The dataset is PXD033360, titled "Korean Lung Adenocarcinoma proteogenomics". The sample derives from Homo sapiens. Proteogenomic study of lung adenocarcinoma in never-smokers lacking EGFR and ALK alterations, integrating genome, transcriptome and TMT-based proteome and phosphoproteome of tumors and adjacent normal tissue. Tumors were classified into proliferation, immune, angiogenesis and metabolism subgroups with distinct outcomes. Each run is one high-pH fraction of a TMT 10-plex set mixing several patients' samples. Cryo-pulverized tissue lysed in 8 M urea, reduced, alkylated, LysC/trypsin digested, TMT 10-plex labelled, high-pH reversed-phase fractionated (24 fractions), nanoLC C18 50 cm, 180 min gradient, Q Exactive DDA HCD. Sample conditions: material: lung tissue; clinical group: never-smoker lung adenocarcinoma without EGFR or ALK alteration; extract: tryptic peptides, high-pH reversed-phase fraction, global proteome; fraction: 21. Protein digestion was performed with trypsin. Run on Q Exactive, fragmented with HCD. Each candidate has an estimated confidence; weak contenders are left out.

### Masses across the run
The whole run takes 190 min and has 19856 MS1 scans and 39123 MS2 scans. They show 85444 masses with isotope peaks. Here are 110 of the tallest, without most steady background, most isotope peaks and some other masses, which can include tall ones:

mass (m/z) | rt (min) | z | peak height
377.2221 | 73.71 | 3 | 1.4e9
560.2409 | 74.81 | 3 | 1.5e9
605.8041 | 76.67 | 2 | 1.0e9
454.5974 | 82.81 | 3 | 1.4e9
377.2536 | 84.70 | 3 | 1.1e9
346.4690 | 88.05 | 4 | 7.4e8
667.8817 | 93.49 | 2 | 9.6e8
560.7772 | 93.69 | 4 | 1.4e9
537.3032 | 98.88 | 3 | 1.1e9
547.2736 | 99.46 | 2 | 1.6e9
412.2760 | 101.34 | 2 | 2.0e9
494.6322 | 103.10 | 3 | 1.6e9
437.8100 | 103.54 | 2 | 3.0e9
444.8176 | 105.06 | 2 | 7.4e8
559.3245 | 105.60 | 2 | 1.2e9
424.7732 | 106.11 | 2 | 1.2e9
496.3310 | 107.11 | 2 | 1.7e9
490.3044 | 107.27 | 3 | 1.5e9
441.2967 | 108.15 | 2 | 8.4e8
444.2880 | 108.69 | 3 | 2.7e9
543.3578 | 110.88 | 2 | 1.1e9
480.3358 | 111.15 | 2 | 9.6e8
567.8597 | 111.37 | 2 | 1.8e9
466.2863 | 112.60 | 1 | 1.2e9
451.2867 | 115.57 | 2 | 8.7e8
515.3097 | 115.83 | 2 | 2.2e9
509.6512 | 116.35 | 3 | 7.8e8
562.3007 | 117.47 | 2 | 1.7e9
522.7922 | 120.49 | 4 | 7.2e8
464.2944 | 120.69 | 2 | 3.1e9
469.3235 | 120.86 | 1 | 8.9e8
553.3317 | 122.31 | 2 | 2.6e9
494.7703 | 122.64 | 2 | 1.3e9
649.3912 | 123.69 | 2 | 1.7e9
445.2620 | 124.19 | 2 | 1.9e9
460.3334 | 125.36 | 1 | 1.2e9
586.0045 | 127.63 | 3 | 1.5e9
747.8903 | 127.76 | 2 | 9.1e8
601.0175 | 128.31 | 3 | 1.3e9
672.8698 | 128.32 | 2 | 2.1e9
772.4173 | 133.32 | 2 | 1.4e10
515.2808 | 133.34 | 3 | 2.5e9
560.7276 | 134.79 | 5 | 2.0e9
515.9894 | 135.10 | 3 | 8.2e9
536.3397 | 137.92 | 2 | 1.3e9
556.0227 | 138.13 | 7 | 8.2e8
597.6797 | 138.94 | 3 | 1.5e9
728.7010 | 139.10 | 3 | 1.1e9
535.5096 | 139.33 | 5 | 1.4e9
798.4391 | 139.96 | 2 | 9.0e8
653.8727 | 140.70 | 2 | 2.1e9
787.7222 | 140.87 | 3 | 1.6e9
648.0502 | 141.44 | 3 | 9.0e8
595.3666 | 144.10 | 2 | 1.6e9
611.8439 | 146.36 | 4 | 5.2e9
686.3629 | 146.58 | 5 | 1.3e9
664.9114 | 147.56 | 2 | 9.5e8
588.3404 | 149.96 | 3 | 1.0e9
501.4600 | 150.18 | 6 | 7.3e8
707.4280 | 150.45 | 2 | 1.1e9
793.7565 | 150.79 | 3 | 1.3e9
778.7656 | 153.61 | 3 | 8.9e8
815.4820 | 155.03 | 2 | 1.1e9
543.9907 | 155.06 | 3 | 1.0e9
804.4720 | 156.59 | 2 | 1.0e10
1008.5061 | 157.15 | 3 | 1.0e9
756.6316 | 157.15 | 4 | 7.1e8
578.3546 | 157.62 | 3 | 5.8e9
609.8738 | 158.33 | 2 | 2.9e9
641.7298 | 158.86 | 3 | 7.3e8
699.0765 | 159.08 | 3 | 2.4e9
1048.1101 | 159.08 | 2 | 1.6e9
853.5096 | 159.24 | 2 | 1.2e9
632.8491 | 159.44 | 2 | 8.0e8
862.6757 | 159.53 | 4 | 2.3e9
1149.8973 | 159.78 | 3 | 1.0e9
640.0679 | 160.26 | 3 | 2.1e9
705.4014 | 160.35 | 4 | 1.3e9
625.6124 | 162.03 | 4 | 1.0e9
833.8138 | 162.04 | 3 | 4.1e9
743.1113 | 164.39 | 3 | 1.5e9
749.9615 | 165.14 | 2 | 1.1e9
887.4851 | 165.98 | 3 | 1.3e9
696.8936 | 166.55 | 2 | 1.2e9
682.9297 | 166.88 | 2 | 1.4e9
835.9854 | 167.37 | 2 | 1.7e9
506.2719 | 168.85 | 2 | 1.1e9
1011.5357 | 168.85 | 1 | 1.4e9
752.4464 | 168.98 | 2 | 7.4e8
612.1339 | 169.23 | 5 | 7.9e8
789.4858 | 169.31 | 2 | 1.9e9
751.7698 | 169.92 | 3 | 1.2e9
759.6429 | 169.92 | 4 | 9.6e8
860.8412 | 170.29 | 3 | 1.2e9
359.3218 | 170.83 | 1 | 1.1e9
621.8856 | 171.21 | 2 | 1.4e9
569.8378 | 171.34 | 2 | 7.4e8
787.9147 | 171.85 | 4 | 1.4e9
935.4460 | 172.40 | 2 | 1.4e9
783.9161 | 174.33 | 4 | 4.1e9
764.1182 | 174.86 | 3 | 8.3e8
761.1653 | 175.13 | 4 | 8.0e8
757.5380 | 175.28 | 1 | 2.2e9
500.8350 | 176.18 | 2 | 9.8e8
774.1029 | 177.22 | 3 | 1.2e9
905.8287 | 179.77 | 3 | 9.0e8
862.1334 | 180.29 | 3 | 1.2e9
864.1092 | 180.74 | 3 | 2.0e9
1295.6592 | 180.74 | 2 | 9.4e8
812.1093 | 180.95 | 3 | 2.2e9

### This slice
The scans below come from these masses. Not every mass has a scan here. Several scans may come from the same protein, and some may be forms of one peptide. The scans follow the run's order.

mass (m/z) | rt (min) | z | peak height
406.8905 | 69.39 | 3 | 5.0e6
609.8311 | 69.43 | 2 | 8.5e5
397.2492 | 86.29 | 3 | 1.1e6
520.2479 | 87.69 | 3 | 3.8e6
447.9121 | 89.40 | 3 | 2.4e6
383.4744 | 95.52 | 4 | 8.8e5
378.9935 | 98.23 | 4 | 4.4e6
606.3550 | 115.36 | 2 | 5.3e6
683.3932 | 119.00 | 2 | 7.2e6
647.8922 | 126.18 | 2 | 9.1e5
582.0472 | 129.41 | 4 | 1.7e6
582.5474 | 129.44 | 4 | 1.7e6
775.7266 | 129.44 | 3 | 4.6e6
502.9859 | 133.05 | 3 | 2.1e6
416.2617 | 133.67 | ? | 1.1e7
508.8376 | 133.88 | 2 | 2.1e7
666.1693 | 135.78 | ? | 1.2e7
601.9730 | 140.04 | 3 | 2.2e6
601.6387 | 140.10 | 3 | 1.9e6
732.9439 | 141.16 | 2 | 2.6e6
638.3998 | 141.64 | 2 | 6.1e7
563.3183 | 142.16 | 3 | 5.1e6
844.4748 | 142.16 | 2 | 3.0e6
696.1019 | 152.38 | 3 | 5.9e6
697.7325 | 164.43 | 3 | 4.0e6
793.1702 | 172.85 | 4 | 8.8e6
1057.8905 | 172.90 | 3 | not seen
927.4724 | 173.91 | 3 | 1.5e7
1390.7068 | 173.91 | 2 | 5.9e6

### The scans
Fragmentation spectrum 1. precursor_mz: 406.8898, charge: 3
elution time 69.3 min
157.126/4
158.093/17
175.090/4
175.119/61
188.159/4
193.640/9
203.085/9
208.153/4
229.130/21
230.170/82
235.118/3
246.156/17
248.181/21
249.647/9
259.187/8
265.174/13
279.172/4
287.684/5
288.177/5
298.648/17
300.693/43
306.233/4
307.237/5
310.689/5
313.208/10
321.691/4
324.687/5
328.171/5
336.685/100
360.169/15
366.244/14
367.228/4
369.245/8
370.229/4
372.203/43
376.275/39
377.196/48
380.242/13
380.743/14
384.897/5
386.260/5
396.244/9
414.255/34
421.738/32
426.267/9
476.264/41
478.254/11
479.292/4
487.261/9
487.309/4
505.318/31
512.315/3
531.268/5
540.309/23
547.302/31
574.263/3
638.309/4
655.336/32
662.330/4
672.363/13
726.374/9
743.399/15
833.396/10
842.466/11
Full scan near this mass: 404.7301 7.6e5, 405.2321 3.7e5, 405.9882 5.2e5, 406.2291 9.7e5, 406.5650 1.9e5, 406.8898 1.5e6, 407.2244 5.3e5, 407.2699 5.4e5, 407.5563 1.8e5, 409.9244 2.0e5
Interpreted peaks:
ion	m/z
y1	175.119
y2	246.156
y3	377.196
y4	476.264
y5	547.302
y6	662.330
y8	833.396
b1(2+)	193.640
b3(2+)	279.172
b4	672.363
b4(2+)	336.685
b5	743.399
b5(2+)	372.203
b6	842.466
b6(2+)	421.738
b7(2+)	487.261
y1-NH3	158.093
y2-NH3	229.130
y3-NH3	360.169
b2-NH3	426.267
b3-NH3	540.309
b4-NH3	655.336
b4-NH3(2+)	328.171
b5-NH3	726.374
b7-H2O(2+)	478.254
int. MA-CO	175.090
int. MA	203.085
tag ion	230.170
Match: (tmt)-RGNDAVMAR
ID confidence: high, 99%
Source protein: Cytoplasmic aconitate hydratase (ACO1, P21399)

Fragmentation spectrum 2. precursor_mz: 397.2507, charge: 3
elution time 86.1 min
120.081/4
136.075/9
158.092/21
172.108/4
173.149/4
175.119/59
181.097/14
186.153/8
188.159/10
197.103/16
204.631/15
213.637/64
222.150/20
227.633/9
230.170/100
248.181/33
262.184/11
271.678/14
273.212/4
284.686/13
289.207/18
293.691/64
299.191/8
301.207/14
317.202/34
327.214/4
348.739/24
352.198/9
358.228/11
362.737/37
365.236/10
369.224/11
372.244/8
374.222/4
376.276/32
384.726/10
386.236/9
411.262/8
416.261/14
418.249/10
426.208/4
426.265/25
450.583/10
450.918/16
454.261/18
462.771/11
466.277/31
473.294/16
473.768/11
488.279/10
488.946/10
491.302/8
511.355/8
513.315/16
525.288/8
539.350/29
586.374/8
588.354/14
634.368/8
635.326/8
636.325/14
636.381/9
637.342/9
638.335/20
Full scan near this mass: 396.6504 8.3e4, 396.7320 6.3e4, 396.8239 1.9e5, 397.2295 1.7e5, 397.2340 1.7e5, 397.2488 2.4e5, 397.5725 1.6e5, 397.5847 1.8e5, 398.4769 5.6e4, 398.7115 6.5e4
Interpreted peaks:
ion	m/z
y1	175.119
y3	369.224
y4	466.277
y6	634.368
b2(2+)	222.150
b4(2+)	327.214
b5(2+)	362.737
b6(2+)	411.262
y1-NH3	158.092
y3-NH3	352.198
b2-NH3	426.265
b2-NH3(2+)	213.637
b3-NH3	539.350
tag ion	230.170
Match: (tmt)-GRLPAPPPR
ID confidence: high, 99%
Source protein: V-type proton ATPase 116 kDa subunit a 3 (TCIRG1, Q13488)

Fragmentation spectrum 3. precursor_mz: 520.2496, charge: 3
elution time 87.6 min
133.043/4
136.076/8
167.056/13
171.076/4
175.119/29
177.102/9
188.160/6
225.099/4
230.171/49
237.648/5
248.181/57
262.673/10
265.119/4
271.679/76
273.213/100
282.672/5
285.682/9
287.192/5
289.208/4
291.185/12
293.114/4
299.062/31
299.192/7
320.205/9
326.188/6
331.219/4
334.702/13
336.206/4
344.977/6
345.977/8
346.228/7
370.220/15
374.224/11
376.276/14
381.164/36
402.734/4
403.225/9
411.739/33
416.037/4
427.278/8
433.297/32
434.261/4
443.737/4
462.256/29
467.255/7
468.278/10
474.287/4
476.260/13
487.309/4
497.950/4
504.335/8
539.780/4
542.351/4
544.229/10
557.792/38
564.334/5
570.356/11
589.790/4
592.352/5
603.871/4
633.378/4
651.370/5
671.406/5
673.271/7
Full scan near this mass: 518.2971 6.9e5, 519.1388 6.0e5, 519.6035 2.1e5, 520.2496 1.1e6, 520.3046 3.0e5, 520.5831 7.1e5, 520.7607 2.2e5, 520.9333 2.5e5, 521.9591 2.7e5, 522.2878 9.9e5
Interpreted peaks:
ion	m/z
y1	175.119
y2	331.219
y4(2+)	291.185
y5(2+)	334.702
y6(2+)	370.220
y7(2+)	443.737
y9(2+)	589.790
b1	381.164
b2	544.229
b3	673.271
y3-NH3	427.278
y4-NH3	564.334
y4-NH3(2+)	282.672
y5-NH3	651.370
y5-NH3(2+)	326.188
y7-CH4SO(2+)	411.739
y9-CH4SO(2+)	557.792
imm(Y)	136.076
tag ion	230.171
Match: (tmt)-C(triox)YEM(ox)ASHLRR
ID confidence: fairly high, 90%
Source protein: Profilin-1 (PFN1, P07737)

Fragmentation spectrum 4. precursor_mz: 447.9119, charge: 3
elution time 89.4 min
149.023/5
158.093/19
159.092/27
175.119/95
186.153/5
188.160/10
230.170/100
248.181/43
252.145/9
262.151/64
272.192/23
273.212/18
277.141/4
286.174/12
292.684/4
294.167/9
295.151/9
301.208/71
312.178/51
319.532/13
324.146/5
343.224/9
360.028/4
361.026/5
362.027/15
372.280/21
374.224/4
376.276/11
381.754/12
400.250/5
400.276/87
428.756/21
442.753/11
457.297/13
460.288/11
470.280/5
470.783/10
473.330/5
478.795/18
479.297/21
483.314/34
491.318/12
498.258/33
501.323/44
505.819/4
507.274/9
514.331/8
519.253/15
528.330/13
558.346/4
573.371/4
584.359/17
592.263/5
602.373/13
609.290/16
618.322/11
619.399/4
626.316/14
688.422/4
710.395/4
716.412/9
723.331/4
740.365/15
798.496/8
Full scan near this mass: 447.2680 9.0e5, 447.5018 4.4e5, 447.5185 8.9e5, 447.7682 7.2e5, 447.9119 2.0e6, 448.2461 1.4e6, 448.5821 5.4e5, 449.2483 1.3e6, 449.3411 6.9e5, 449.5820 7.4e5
Interpreted peaks:
ion	m/z
y1	175.119
y2	312.178
y3	498.258
y4	626.316
y5	740.365
b1	301.208
b2	400.276
b3	501.323
b4	602.373
b5	716.412
y1-NH3	158.093
y2-H2O	294.167
y2-NH3	295.151
y4-NH3	609.290
y5-NH3	723.331
b3-H2O	483.314
b4-H2O	584.359
a1	273.212
a2	372.280
a3	473.330
a5	688.422
int. WH	324.146
imm(W)	159.092
tag ion	230.170
Match: (tmt)-AVTTNQWHR
ID confidence: high, 99%
Source protein: SEC23-interacting protein (SEC23IP, Q9Y6Y8)

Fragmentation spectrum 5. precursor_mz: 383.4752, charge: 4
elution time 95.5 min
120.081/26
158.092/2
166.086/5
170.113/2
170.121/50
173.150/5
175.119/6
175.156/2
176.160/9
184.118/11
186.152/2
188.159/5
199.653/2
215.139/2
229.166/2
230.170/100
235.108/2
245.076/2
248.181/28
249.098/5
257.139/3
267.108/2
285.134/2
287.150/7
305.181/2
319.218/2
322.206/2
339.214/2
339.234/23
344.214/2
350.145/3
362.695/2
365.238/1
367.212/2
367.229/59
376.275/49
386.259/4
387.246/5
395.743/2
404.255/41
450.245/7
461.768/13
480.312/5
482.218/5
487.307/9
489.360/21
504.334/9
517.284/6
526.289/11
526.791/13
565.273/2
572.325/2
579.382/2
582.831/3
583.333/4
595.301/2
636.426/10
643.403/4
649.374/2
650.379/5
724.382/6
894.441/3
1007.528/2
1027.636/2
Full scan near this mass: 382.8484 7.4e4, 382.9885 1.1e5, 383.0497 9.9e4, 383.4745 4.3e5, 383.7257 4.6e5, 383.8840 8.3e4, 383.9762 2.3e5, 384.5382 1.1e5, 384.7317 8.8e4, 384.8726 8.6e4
Interpreted peaks:
ion	m/z
y1	376.275
y2	504.334
y4(2+)	404.255
y5(2+)	461.768
y6(2+)	526.289
y7(2+)	582.831
b1	367.229
b1(2+)	184.118
b2	480.312
b3(2+)	305.181
b4	724.382
b4(2+)	362.695
y2-NH3	487.307
y3-NH3	643.403
y3-NH3(2+)	322.206
y4-NH3(2+)	395.743
y6-H2O(2+)	517.284
a1	339.234
int. ED	245.076
imm(F)	120.081
tag ion	230.170
y6(2+) 13C	526.791
Match: (tmt)-HLEDFRQK(tmt)
ID confidence: high, 99%
Source protein: Rho guanine nucleotide exchange factor 12 (ARHGEF12, Q9NZN5)

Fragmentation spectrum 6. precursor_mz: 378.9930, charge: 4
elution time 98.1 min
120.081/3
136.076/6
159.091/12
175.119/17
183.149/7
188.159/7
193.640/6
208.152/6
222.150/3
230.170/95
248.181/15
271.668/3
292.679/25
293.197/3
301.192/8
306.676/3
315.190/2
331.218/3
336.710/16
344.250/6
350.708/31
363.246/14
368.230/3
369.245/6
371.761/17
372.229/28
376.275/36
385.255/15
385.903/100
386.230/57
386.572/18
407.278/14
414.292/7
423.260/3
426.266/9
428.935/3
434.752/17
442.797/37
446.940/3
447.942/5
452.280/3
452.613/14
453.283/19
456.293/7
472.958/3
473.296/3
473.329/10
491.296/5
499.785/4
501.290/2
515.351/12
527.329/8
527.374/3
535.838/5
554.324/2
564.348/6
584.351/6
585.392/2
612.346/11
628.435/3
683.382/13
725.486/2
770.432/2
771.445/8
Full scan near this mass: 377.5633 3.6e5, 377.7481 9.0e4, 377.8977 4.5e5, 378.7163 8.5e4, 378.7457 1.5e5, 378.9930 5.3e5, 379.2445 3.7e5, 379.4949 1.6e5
Interpreted peaks:
ion	m/z
y1	376.275
y4(2+)	371.761
y5(2+)	407.278
y6(2+)	442.797
y7(2+)	535.838
y8(2+)	564.348
b1(2+)	193.640
b2(2+)	222.150
b3(2+)	315.190
b4(2+)	350.708
b5	771.445
b5(2+)	386.230
b6(2+)	434.752
b7(2+)	491.296
y2-NH3	515.351
y3-NH3	628.435
y4-NH3	725.486
y4-NH3(2+)	363.246
y7-NH3(2+)	527.329
b2-NH3	426.266
b3-NH3	612.346
b3-NH3(2+)	306.676
b4-NH3	683.382
imm(W)	159.091
tag ion	230.170
Match: (tmt)-RGWAAPIRK(tmt)
ID confidence: high, 99%
Source protein: Haloacid dehalogenase-like hydrolase domain-containing 5 (HDHD5, Q9BXW7)

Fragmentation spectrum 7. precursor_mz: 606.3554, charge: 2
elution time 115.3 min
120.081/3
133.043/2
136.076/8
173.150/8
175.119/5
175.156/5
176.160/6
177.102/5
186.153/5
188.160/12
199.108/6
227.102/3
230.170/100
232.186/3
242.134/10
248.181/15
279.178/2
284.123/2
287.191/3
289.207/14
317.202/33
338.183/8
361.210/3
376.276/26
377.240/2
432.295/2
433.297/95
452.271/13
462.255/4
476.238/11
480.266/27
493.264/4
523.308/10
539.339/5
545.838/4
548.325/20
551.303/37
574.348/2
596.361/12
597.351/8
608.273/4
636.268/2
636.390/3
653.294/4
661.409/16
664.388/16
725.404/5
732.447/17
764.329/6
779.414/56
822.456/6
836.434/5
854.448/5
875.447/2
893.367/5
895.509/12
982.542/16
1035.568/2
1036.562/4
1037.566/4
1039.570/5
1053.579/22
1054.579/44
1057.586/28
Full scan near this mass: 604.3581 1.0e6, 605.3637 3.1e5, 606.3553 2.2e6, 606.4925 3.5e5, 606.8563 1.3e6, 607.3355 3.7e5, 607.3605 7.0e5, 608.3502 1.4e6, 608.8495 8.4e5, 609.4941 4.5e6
Interpreted peaks:
ion	m/z
y1	376.276
y2	433.297
y3	548.325
y4	661.409
y5	732.447
y6	895.509
b1	317.202
b2	480.266
b3	551.303
b4	664.388
b5	779.414
b6	836.434
b2-H2O	462.255
a1	289.207
a2	452.271
a3	523.308
a4	636.390
precursor-H2O(2+)	597.351
imm(Y)	136.076
tag ion	230.170
Match: (tmt)-SYALDGK(tmt)
ID confidence: high, 99%
Source protein: Regulator of microtubule dynamics protein 3 (RMDN3, Q96TC7)

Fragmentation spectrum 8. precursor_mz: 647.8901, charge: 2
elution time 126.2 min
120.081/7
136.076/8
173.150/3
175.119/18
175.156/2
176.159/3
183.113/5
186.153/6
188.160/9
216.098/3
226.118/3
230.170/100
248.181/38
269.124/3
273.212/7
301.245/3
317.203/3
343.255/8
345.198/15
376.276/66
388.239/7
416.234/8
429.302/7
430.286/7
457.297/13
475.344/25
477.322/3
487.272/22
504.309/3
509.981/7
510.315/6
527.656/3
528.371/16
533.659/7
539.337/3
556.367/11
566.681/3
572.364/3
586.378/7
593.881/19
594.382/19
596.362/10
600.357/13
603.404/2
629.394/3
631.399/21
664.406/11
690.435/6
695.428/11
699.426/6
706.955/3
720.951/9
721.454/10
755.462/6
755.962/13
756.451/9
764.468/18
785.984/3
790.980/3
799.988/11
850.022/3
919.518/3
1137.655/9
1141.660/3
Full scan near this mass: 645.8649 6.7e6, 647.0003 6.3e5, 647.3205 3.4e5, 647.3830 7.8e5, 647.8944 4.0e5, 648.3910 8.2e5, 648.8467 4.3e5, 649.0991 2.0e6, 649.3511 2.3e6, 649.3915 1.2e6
Interpreted peaks:
ion	m/z
y1	376.276
y2	539.337
y3	596.362
y4	695.428
b1	345.198
b2	416.234
b3	487.272
b4	600.357
b5	699.426
b6	756.451
b7	919.518
a1	317.203
a2	388.239
a4	572.364
imm(Y)	136.076
tag ion	230.170
Match: (tmt)-DAAIVGYK(tmt)
ID confidence: high, 99%
Source protein: Profilin-1 (PFN1, P07737)

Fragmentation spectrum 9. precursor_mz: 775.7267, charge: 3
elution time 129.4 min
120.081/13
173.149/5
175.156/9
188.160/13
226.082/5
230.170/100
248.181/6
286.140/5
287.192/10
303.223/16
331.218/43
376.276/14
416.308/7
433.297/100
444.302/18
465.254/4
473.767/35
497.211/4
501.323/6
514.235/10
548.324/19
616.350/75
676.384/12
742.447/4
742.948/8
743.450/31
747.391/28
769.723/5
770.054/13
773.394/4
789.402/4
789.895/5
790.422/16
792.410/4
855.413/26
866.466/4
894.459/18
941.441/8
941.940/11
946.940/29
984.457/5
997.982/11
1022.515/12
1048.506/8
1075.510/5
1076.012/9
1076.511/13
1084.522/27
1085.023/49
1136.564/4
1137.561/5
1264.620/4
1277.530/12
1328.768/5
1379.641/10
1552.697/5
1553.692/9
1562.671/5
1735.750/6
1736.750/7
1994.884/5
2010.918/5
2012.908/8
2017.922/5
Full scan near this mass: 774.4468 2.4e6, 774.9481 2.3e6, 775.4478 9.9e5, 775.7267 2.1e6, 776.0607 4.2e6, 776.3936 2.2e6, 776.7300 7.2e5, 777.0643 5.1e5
Interpreted peaks:
ion	m/z
y1	376.276
y2	433.297
y3	548.324
y4	676.384
y5	790.422
y6(2+)	473.767
y11(2+)	789.895
y12(2+)	855.413
y14(2+)	941.441
y15(2+)	997.982
b1	331.218
b2	444.302
b3	501.323
b4	616.350
b5	747.391
b6	894.459
b7	1022.515
b8	1136.564
b9	1264.620
b10	1379.641
b14(2+)	946.940
y5-NH3	773.394
y6-NH3(2+)	465.254
a1	303.223
a2	416.308
a6	866.466
precursor-H2O(3+)	769.723
precursor-NH3(3+)	770.054
int. IGD	286.140
int. NQDR	514.235
imm(F)	120.081
tag ion	230.170
y14(2+) 13C	941.940
b8 13C	1137.561
Match: (tmt)-TIGDMFQNQDRNQDGK(tmt)
ID confidence: high, 99%
Source protein: Peptidyl-prolyl cis-trans isomerase FKBP10 (FKBP10, Q96AY3)

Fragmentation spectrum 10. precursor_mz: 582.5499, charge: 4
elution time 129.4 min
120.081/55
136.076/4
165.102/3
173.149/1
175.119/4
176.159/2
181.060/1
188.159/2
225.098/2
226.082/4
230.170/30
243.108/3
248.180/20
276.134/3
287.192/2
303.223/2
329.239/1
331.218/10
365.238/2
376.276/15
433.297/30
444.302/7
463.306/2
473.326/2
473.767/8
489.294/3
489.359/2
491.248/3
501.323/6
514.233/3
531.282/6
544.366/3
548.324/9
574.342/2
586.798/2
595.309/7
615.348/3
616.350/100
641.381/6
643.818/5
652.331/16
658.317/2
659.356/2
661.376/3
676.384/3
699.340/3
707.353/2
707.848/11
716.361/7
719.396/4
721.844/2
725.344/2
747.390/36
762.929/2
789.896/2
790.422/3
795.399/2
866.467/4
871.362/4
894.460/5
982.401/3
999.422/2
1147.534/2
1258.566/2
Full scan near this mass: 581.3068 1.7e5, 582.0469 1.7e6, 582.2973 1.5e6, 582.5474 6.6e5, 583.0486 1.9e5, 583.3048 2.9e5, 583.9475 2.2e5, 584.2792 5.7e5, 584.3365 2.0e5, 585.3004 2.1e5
Interpreted peaks:
ion	m/z
y1	376.276
y2	433.297
y3	548.324
y4	676.384
y5	790.422
y6(2+)	473.767
y7(2+)	531.282
y8(2+)	595.309
y9(2+)	652.331
y10(2+)	716.361
y11(2+)	789.896
b1	331.218
b2	444.302
b3	501.323
b4	616.350
b5	747.390
b6	894.460
y4-NH3	659.356
y8-NH3(2+)	586.798
y9-NH3(2+)	643.818
y10-H2O(2+)	707.353
y10-NH3(2+)	707.848
a1	303.223
a3	473.326
a5	719.396
a6	866.467
int. QN	243.108
int. FQ	276.134
int. NQDR	514.233
imm(F)	120.081
tag ion	230.170
Match: (tmt)-TIGDMFQNQDRNQDGK(tmt) selected as M+2
ID confidence: high, 99%
Source protein: Peptidyl-prolyl cis-trans isomerase FKBP10 (FKBP10, Q96AY3)

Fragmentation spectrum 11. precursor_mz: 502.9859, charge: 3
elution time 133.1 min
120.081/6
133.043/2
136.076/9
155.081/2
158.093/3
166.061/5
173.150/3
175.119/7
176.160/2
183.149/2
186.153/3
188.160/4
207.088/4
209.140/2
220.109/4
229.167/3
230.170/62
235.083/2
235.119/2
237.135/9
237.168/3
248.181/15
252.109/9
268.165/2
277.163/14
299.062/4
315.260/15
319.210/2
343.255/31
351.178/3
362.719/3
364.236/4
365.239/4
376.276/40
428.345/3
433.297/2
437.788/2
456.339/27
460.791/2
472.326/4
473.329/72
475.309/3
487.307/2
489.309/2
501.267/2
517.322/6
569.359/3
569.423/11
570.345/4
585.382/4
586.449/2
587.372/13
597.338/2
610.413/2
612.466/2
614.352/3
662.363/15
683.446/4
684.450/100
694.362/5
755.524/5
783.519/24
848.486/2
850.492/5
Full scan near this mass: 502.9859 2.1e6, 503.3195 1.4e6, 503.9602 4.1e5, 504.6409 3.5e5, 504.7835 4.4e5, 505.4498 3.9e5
Interpreted peaks:
ion	m/z
y1	376.276
y2	473.329
y2(2+)	237.168
y3	587.372
y4(2+)	362.719
b1	343.255
b2	456.339
b3	569.423
b4	684.450
b5	783.519
b6(2+)	460.791
y3-H2O	569.359
y3-NH3	570.345
a1	315.260
a2	428.345
a5	755.524
int. VH-CO	209.140
int. VH	237.135
int. HN	252.109
int. VHN	351.178
tag ion	230.170
Match: (tmt)-LLIDVHNPK(tmt)
ID confidence: high, 99%
Source protein: Peptidyl-prolyl cis-trans isomerase FKBP10 (FKBP10, Q96AY3)

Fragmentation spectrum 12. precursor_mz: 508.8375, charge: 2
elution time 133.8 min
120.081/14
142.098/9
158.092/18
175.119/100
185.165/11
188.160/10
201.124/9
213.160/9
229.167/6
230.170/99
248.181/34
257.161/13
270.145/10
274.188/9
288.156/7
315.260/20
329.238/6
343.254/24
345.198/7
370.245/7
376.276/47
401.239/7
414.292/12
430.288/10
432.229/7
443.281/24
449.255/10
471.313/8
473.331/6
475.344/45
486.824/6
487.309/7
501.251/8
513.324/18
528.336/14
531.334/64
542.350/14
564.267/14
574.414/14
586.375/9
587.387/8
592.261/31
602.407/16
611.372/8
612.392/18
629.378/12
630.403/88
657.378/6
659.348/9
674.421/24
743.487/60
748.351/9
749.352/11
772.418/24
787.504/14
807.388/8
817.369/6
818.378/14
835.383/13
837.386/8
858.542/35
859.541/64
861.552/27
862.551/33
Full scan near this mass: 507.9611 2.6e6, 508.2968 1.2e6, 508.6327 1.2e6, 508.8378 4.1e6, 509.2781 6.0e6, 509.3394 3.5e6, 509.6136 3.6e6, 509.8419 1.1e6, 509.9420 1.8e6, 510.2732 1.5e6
Interpreted peaks:
ion	m/z
y1	175.119
y2	274.188
y5	587.387
y6	674.421
b1	343.254
b2	430.288
b3	531.334
b4	630.403
b5	743.487
y1-NH3	158.092
y2-NH3	257.161
y3-NH3	370.245
b3-H2O	513.324
b4-H2O	612.392
a1	315.260
a4	602.407
int. STV-H2O	270.145
int. STV	288.156
int. STVL	401.239
tag ion	230.170
Match: (tmt)-LSTVLVR
ID confidence: high, 99%
Source protein: Rho guanine nucleotide exchange factor 12 (ARHGEF12, Q9NZN5)

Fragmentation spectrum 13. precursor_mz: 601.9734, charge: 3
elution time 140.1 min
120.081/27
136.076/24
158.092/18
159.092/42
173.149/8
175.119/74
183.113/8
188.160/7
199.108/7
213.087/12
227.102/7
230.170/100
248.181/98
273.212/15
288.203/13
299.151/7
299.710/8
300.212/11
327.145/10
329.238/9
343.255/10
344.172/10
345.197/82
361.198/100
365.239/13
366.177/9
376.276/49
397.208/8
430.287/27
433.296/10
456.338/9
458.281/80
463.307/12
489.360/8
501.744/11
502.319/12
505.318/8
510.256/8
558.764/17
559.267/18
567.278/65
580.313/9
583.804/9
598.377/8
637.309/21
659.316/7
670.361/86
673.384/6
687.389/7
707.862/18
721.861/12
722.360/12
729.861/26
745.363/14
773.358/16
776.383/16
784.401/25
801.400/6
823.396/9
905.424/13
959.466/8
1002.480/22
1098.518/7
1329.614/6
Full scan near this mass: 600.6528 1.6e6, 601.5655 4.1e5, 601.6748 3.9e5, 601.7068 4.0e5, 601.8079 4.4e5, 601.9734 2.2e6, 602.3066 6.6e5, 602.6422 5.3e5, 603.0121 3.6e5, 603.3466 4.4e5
Interpreted peaks:
ion	m/z
y1	175.119
y2	361.198
y4	637.309
y5(2+)	397.208
y7(2+)	510.256
y8(2+)	567.278
y11(2+)	729.861
b1	345.197
b2	458.281
b4	670.361
b5	784.401
b8(2+)	583.804
b10(2+)	721.861
y1-NH3	158.092
y2-NH3	344.172
y5-NH3	776.383
y6-NH3	905.424
y7-NH3	1002.480
y7-NH3(2+)	501.744
y8-NH3(2+)	558.764
a2	430.287
int. PE-CO	199.108
int. PD	213.087
int. PE	227.102
int. PERFE	659.316
imm(F)	120.081
imm(W)	159.092
tag ion	230.170
y8-NH3(2+) 13C	559.267
b10(2+) 13C	722.360
Match: (tmt)-DLPDNPERFEWR selected as M+1
ID confidence: high, 99%
Source protein: Butyrophilin subfamily 3 member A3 (BTN3A3, O00478)

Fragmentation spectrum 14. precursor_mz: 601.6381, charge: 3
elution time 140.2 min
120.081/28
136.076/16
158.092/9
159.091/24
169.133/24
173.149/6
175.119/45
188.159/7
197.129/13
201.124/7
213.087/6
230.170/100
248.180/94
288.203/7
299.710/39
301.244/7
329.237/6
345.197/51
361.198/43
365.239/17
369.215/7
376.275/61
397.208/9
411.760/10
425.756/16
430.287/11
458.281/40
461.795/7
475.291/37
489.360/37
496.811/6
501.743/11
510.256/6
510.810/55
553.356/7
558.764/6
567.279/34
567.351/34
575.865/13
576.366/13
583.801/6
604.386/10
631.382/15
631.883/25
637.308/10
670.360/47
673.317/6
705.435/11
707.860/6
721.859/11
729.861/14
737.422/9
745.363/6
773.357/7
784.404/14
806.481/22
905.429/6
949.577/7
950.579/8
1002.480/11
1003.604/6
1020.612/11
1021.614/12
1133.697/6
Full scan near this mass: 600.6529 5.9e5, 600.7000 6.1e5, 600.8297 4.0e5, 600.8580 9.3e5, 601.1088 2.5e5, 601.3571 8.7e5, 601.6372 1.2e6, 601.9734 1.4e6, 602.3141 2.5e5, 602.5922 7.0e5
Interpreted peaks:
ion	m/z
y1	175.119
y2	361.198
y4	637.308
y5(2+)	397.208
y7(2+)	510.256
y8(2+)	567.279
y10(2+)	673.317
y11(2+)	729.861
b1	345.197
b2	458.281
b4	670.360
b5	784.404
b8(2+)	583.801
b10(2+)	721.859
y1-NH3	158.092
y6-NH3	905.429
y7-NH3	1002.480
y7-NH3(2+)	501.743
y8-NH3(2+)	558.764
a2	430.287
imm(F)	120.081
imm(W)	159.091
tag ion	230.170
Match: (tmt)-DLPDNPERFEWR
ID confidence: high, 99%
Source protein: Butyrophilin subfamily 3 member A3 (BTN3A3, O00478)

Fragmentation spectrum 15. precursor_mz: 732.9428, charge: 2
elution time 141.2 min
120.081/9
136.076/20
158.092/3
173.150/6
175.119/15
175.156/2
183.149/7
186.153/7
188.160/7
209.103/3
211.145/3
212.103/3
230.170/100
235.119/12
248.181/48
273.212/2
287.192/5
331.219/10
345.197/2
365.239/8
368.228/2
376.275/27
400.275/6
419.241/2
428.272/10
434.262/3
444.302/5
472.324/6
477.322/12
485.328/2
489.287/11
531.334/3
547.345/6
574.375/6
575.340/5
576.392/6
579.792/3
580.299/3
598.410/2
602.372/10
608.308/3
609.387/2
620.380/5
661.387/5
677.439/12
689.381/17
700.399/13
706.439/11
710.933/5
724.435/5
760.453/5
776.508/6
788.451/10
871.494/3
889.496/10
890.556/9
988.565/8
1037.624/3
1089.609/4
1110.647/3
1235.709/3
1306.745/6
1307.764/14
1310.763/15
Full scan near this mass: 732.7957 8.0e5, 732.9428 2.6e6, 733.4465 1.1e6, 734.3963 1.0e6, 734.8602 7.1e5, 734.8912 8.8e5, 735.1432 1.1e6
Interpreted peaks:
ion	m/z
y1	376.275
y2	477.322
y3	576.392
y4	677.439
y5	776.508
y6	890.556
y7	1037.624
b2	428.272
b3	575.340
b4	689.381
b5	788.451
b6	889.496
b7	988.565
b8	1089.609
b6-H2O	871.494
a2	400.275
a3	547.345
a4	661.387
a5	760.453
precursor-NH3(2+)	724.435
imm(F)	120.081
tag ion	230.170
Match: (tmt)-PTFNVTVTK(tmt)
ID confidence: high, 99%
Source protein: Profilin-1 (PFN1, P07737)

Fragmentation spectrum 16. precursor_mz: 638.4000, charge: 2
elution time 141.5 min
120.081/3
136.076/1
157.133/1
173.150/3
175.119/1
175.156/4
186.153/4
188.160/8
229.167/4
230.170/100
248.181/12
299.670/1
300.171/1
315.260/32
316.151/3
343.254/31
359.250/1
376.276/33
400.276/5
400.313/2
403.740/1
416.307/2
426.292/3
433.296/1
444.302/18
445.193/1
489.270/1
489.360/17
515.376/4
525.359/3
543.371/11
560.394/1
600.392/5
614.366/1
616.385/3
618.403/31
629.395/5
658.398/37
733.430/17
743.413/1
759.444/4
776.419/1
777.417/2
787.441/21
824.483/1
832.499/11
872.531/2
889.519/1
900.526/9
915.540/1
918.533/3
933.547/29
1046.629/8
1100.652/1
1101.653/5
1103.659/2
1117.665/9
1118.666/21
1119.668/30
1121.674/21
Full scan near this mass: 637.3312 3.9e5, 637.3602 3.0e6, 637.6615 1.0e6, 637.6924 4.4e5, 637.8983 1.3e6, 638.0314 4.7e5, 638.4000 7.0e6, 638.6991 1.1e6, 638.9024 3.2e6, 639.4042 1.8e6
Interpreted peaks:
ion	m/z
y1	376.276
y2	489.360
y3	618.403
y4	733.430
y5	832.499
y6	933.547
b1	343.254
b2	444.302
b3	543.371
b4	658.398
b5	787.441
b6	900.526
y1-NH3	359.250
y3-H2O	600.392
y6-H2O	915.540
b2-H2O	426.292
b3-H2O	525.359
a1	315.260
a2	416.307
a3	515.376
a5	759.444
a6	872.531
precursor-H2O(2+)	629.395
int. TVD	316.151
int. TVDE	445.193
tag ion	230.170
Match: (tmt)-ITVDELK(tmt)
ID confidence: fairly high, 85%
Not ruled out: (tmt)-LTVDELK(tmt) - very low, 10%
Source protein: Peptidyl-prolyl cis-trans isomerase FKBP10 (FKBP10, Q96AY3) (or a close relative)

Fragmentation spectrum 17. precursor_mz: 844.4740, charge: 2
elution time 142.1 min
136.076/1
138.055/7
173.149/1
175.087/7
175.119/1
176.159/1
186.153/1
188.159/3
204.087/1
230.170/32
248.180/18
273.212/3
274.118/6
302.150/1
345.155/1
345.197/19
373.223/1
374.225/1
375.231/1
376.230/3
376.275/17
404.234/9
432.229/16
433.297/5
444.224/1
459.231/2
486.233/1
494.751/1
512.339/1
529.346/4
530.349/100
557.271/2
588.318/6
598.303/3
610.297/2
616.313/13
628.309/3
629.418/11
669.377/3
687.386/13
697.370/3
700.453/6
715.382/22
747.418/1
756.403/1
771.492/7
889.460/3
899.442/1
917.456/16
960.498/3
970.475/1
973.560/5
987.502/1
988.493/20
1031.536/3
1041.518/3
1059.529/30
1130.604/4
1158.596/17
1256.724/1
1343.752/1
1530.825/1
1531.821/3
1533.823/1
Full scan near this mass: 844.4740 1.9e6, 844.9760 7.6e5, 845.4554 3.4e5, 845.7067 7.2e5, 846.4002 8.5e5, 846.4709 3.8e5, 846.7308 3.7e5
Interpreted peaks:
ion	m/z
y1	376.275
y2	433.297
y3	530.349
y4	629.418
y5	700.453
y6	771.492
y7	973.560
y10	1256.724
y11	1343.752
b1	345.197
b2	432.229
b4	616.313
b5	715.382
b6	917.456
b7	988.493
b8	1059.529
b9	1158.596
y3-H2O	512.339
b4-H2O	598.303
b5-H2O	697.370
b6-H2O	899.442
b7-H2O	970.475
b8-H2O	1041.518
a2	404.234
a4	588.318
a5	687.386
a6	889.460
a7	960.498
a8	1031.536
a9	1130.604
int. W(ox)A	274.118
int. VW(ox)	302.150
int. W(ox)AA	345.155
int. VW(ox)AA	444.224
int. PSVW(ox)	486.233
int. PSVW(ox)A	557.271
int. PSVW(ox)AA	628.309
tag ion	230.170
Match: (tmt)-DSPSVW(ox)AAVPGK(tmt)
ID confidence: fairly high, 90%
Source protein: Profilin-1 (PFN1, P07737)

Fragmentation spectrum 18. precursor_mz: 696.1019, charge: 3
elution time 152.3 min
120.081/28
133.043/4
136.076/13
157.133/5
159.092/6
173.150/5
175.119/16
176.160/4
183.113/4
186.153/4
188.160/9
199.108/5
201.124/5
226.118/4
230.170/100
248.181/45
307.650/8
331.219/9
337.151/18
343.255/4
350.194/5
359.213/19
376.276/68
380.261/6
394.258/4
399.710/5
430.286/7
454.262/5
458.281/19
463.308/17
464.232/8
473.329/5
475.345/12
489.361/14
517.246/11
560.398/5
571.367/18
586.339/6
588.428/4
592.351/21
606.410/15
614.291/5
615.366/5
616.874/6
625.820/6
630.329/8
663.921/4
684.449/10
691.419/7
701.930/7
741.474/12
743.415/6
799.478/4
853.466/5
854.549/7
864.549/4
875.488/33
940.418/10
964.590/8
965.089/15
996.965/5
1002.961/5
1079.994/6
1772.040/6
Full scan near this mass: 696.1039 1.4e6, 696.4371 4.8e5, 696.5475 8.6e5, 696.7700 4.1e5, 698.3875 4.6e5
Interpreted peaks:
ion	m/z
y1	376.276
y2	489.361
y5	875.488
y6(2+)	616.874
y8(2+)	701.930
y11(2+)	864.549
b1	359.213
b2	458.281
b3	571.367
b4	684.449
b5	741.474
b6	854.549
b7(2+)	606.410
b10(2+)	799.478
a1	331.219
a2	430.286
imm(C(cam))	133.043
tag ion	230.170
Match: (tmt)-EVLLGLK(tmt)PC(cam)EIK(tmt)
ID confidence: high, 99%
Source protein: Rho guanine nucleotide exchange factor 12 (ARHGEF12, Q9NZN5)

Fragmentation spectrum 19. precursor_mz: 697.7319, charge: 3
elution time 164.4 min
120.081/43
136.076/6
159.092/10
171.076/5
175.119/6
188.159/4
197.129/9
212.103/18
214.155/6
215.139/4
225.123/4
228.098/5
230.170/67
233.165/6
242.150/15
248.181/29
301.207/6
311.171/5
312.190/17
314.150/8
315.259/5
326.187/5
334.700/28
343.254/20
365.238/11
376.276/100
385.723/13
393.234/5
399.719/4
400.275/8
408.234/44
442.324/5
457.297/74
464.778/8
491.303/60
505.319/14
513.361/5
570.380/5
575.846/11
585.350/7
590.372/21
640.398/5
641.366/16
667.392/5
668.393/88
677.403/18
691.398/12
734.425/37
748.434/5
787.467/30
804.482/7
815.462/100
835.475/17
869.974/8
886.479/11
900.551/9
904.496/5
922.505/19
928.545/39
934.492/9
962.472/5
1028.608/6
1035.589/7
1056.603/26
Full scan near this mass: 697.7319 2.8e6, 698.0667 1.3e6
Interpreted peaks:
ion	m/z
y1	376.276
y2	491.303
y3	590.372
y4	677.403
y5	734.425
y6	835.475
y7	922.505
y8	1035.589
b1	343.254
b2	457.297
b4	668.393
b5	815.462
b6	928.545
b7	1056.603
y7-H2O	904.496
a1	315.259
a4	640.398
a5	787.467
a6	900.551
a7	1028.608
int. NP	212.103
int. LQ-CO	214.155
int. LQ	242.150
imm(F)	120.081
tag ion	230.170
Match: (tmt)-LNPNFLQLSTGSVDK(tmt)
ID confidence: high, 99%
Source protein: CCR4-NOT transcription complex subunit 4 (CNOT4, O95628)

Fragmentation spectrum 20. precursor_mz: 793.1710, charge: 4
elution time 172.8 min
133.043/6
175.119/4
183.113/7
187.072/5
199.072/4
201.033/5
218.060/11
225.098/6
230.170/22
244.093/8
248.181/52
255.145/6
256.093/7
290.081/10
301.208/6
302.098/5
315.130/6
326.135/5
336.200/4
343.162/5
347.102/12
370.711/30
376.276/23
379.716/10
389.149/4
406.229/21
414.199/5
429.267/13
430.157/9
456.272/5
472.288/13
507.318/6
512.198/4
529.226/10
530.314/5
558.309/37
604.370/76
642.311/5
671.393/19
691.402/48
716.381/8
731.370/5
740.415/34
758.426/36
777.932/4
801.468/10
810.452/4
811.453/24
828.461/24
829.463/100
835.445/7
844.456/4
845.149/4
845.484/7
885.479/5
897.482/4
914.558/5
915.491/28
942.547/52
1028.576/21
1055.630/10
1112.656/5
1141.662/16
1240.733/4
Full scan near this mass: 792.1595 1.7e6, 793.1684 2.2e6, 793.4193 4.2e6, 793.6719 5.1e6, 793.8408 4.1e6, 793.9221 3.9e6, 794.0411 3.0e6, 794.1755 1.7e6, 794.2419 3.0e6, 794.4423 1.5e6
Interpreted peaks:
ion	m/z
y1	376.276
y2	507.318
y3	604.370
y4	691.402
y5	828.461
y6	915.491
y7	1028.576
y8	1141.662
y9	1240.733
y12(2+)	777.932
y13(2+)	835.445
b1	301.208
b2	429.267
b3	558.309
b4	671.393
b5	758.426
b6	829.463
b7	942.547
b8	1055.630
b9	1112.656
y5-H2O	810.452
y6-H2O	897.482
b5-H2O	740.415
b6-H2O	811.453
a3	530.314
a6	801.468
a7	914.558
int. DA	187.072
int. GC(cam)	218.060
int. SH	225.098
int. DQ	244.093
int. C(cam)E	290.081
int. DAD	302.098
int. ADQ	315.130
int. DQV	343.162
int. GC(cam)E	347.102
int. C(cam)EV	389.149
int. ADQV	414.199
int. DADQ	430.157
imm(C(cam))	133.043
tag ion	230.170
Match: (tmt)-AQELSALLGC(cam)EVDADQVILSHSPMK(tmt)
ID confidence: high, 99%
Source protein: Haloacid dehalogenase-like hydrolase domain-containing 5 (HDHD5, Q9BXW7)

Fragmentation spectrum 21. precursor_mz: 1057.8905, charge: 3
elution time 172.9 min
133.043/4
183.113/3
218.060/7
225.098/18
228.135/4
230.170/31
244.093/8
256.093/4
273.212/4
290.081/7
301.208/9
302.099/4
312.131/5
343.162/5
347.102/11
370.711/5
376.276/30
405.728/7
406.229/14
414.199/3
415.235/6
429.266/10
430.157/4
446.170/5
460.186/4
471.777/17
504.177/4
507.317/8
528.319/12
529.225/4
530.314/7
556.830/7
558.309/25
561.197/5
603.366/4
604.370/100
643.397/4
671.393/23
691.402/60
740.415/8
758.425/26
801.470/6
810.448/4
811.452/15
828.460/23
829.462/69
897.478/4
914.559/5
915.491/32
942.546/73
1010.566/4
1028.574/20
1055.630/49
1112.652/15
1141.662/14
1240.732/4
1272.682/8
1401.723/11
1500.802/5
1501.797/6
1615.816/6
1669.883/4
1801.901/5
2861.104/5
Interpreted peaks:
ion	m/z
y1	376.276
y2	507.317
y3	604.370
y4	691.402
y5	828.460
y6	915.491
y7	1028.574
y8	1141.662
y9	1240.732
y13	1669.883
b1	301.208
b2	429.266
b3	558.309
b4	671.393
b5	758.425
b6	829.462
b7	942.546
b8	1055.630
b9	1112.652
b10	1272.682
b11	1401.723
b12	1500.802
b13	1615.816
b15	1801.901
y5-H2O	810.448
y5-H2O(2+)	405.728
y6-H2O	897.478
y7-H2O	1010.566
b5-H2O	740.415
b6-H2O	811.452
a1	273.212
a3	530.314
a4	643.397
a6	801.470
int. GC(cam)	218.060
int. SH	225.098
int. QV	228.135
int. DQ	244.093
int. C(cam)E	290.081
int. DAD	302.099
int. SHS	312.131
int. DQV	343.162
int. GC(cam)E	347.102
int. ADQV	414.199
int. DADQ	430.157
int. GC(cam)EV	446.170
int. LGC(cam)E	460.186
int. C(cam)EVD	504.177
imm(C(cam))	133.043
tag ion	230.170
y5-H2O(2+) 13C	406.229
b12 13C	1501.797
Match: (tmt)-AQELSALLGC(cam)EVDADQVILSHSPMK(tmt) selected as M+2
ID confidence: fairly high, 95%
Source protein: Haloacid dehalogenase-like hydrolase domain-containing 5 (HDHD5, Q9BXW7)

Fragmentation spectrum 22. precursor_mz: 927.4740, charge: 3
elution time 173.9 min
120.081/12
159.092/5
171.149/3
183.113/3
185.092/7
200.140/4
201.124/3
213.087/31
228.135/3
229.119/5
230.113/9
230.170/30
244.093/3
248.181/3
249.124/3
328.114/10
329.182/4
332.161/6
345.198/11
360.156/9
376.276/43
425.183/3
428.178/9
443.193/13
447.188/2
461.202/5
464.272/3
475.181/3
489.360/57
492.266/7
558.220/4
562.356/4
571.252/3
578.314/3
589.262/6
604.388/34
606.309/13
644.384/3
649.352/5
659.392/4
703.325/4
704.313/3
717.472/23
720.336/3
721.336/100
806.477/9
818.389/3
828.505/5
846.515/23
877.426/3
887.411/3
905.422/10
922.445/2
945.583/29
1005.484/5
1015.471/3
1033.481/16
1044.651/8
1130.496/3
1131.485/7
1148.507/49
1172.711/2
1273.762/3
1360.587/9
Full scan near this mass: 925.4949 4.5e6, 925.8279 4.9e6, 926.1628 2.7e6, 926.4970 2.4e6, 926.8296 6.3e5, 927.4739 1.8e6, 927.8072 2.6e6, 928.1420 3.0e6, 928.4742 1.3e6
Interpreted peaks:
ion	m/z
y1	376.276
y2	489.360
y3	604.388
y4	717.472
y5	846.515
y6	945.583
y7	1044.651
y8	1172.711
y9	1273.762
b1	345.198
b2	492.266
b3	606.309
b4	721.336
b5	818.389
b6	905.422
b7	1033.481
b8	1148.507
b10	1360.587
y5-H2O	828.505
b4-H2O	703.325
b4-NH3	704.313
b6-H2O	887.411
b7-H2O	1015.471
b8-H2O	1130.496
b8-NH3	1131.485
a2	464.272
a3	578.314
a6	877.426
a7	1005.484
int. PS	185.092
int. QV-CO	200.140
int. VE-CO	201.124
int. DP	213.087
int. QV	228.135
int. VE	229.119
int. TQ	230.113
int. QD	244.093
int. FT	249.124
int. DPD	328.114
int. TQV	329.182
int. PDF	360.156
int. DPSQ	428.178
int. PDFT	461.202
int. DPDF	475.181
int. PDFTQ	589.262
imm(F)	120.081
tag ion	230.170
Match: (tmt)-DFNDPSQDPDFTQVVELDLK(tmt)
ID confidence: high, 99%
Source protein: Cytoplasmic aconitate hydratase (ACO1, P21399)

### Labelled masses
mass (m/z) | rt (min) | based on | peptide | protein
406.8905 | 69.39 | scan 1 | (tmt)-RGNDAVMAR | ACO1
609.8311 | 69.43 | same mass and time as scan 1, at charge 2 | (tmt)-RGNDAVMAR | ACO1
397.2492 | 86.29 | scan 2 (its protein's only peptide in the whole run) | (tmt)-GRLPAPPPR | TCIRG1 (rests on one peptide)
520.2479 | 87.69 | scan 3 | (tmt)-C(triox)YEM(ox)ASHLRR | PFN1
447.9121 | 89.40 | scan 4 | (tmt)-AVTTNQWHR | SEC23IP
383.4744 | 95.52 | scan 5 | (tmt)-HLEDFRQK(tmt) | ARHGEF12
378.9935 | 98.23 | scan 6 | (tmt)-RGWAAPIRK(tmt) | HDHD5
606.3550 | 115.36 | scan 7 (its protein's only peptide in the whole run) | (tmt)-SYALDGK(tmt) | RMDN3 (rests on one peptide)
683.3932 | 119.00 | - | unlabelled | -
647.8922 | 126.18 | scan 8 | (tmt)-DAAIVGYK(tmt) | PFN1
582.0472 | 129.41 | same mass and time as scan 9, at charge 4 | (tmt)-TIGDMFQNQDRNQDGK(tmt) | FKBP10
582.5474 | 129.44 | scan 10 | (tmt)-TIGDMFQNQDRNQDGK(tmt) selected as M+2 | FKBP10
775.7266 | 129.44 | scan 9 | (tmt)-TIGDMFQNQDRNQDGK(tmt) | FKBP10
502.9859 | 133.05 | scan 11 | (tmt)-LLIDVHNPK(tmt) | FKBP10
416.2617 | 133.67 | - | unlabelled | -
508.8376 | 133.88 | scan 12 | (tmt)-LSTVLVR | ARHGEF12
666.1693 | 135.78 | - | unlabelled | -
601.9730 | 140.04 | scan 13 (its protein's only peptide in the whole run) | (tmt)-DLPDNPERFEWR selected as M+1 | BTN3A3 (rests on one peptide)
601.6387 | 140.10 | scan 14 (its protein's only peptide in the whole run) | (tmt)-DLPDNPERFEWR | BTN3A3 (rests on one peptide)
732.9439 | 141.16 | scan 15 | (tmt)-PTFNVTVTK(tmt) | PFN1
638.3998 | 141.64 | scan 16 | (tmt)-ITVDELK(tmt) | FKBP10 (or a close relative)
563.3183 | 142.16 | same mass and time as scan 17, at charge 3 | (tmt)-DSPSVW(ox)AAVPGK(tmt) | PFN1
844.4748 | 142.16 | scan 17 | (tmt)-DSPSVW(ox)AAVPGK(tmt) | PFN1
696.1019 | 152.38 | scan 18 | (tmt)-EVLLGLK(tmt)PC(cam)EIK(tmt) | ARHGEF12
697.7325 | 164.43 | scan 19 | (tmt)-LNPNFLQLSTGSVDK(tmt) | CNOT4
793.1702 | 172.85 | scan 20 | (tmt)-AQELSALLGC(cam)EVDADQVILSHSPMK(tmt) | HDHD5
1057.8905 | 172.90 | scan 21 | (tmt)-AQELSALLGC(cam)EVDADQVILSHSPMK(tmt) selected as M+2 | HDHD5
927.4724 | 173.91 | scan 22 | (tmt)-DFNDPSQDPDFTQVVELDLK(tmt) | ACO1
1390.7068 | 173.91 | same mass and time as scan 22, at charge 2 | (tmt)-DFNDPSQDPDFTQVVELDLK(tmt) | ACO1

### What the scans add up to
- Scans 1 and 22: 2 peptides of Cytoplasmic aconitate hydratase (ACO1, P21399). These scans cover residues 345-364 and 713-721 of its 889 residues.
- Scans 3, 8, 15 and 17: 4 peptides of Profilin-1 (PFN1, P07737). These scans cover residues 19-38, 97-105 and 128-137 of its 140 residues.
- Scans 5, 12 and 18: 3 peptides of Rho guanine nucleotide exchange factor 12 (ARHGEF12, Q9NZN5). These scans cover residues 479-486, 776-787 and 1082-1088 of its 1544 residues.
- Scans 6, 20 and 21: 2 peptides of Haloacid dehalogenase-like hydrolase domain-containing 5 (HDHD5, Q9BXW7). These scans cover residues 100-124 and 299-307 of its 423 residues.
- Scans 9, 10, 11 and 16: 3 peptides of Peptidyl-prolyl cis-trans isomerase FKBP10 (FKBP10, Q96AY3). These scans cover residues 257-265 and 546-568 of its 582 residues. 1 of the peptides could also come from a close relative.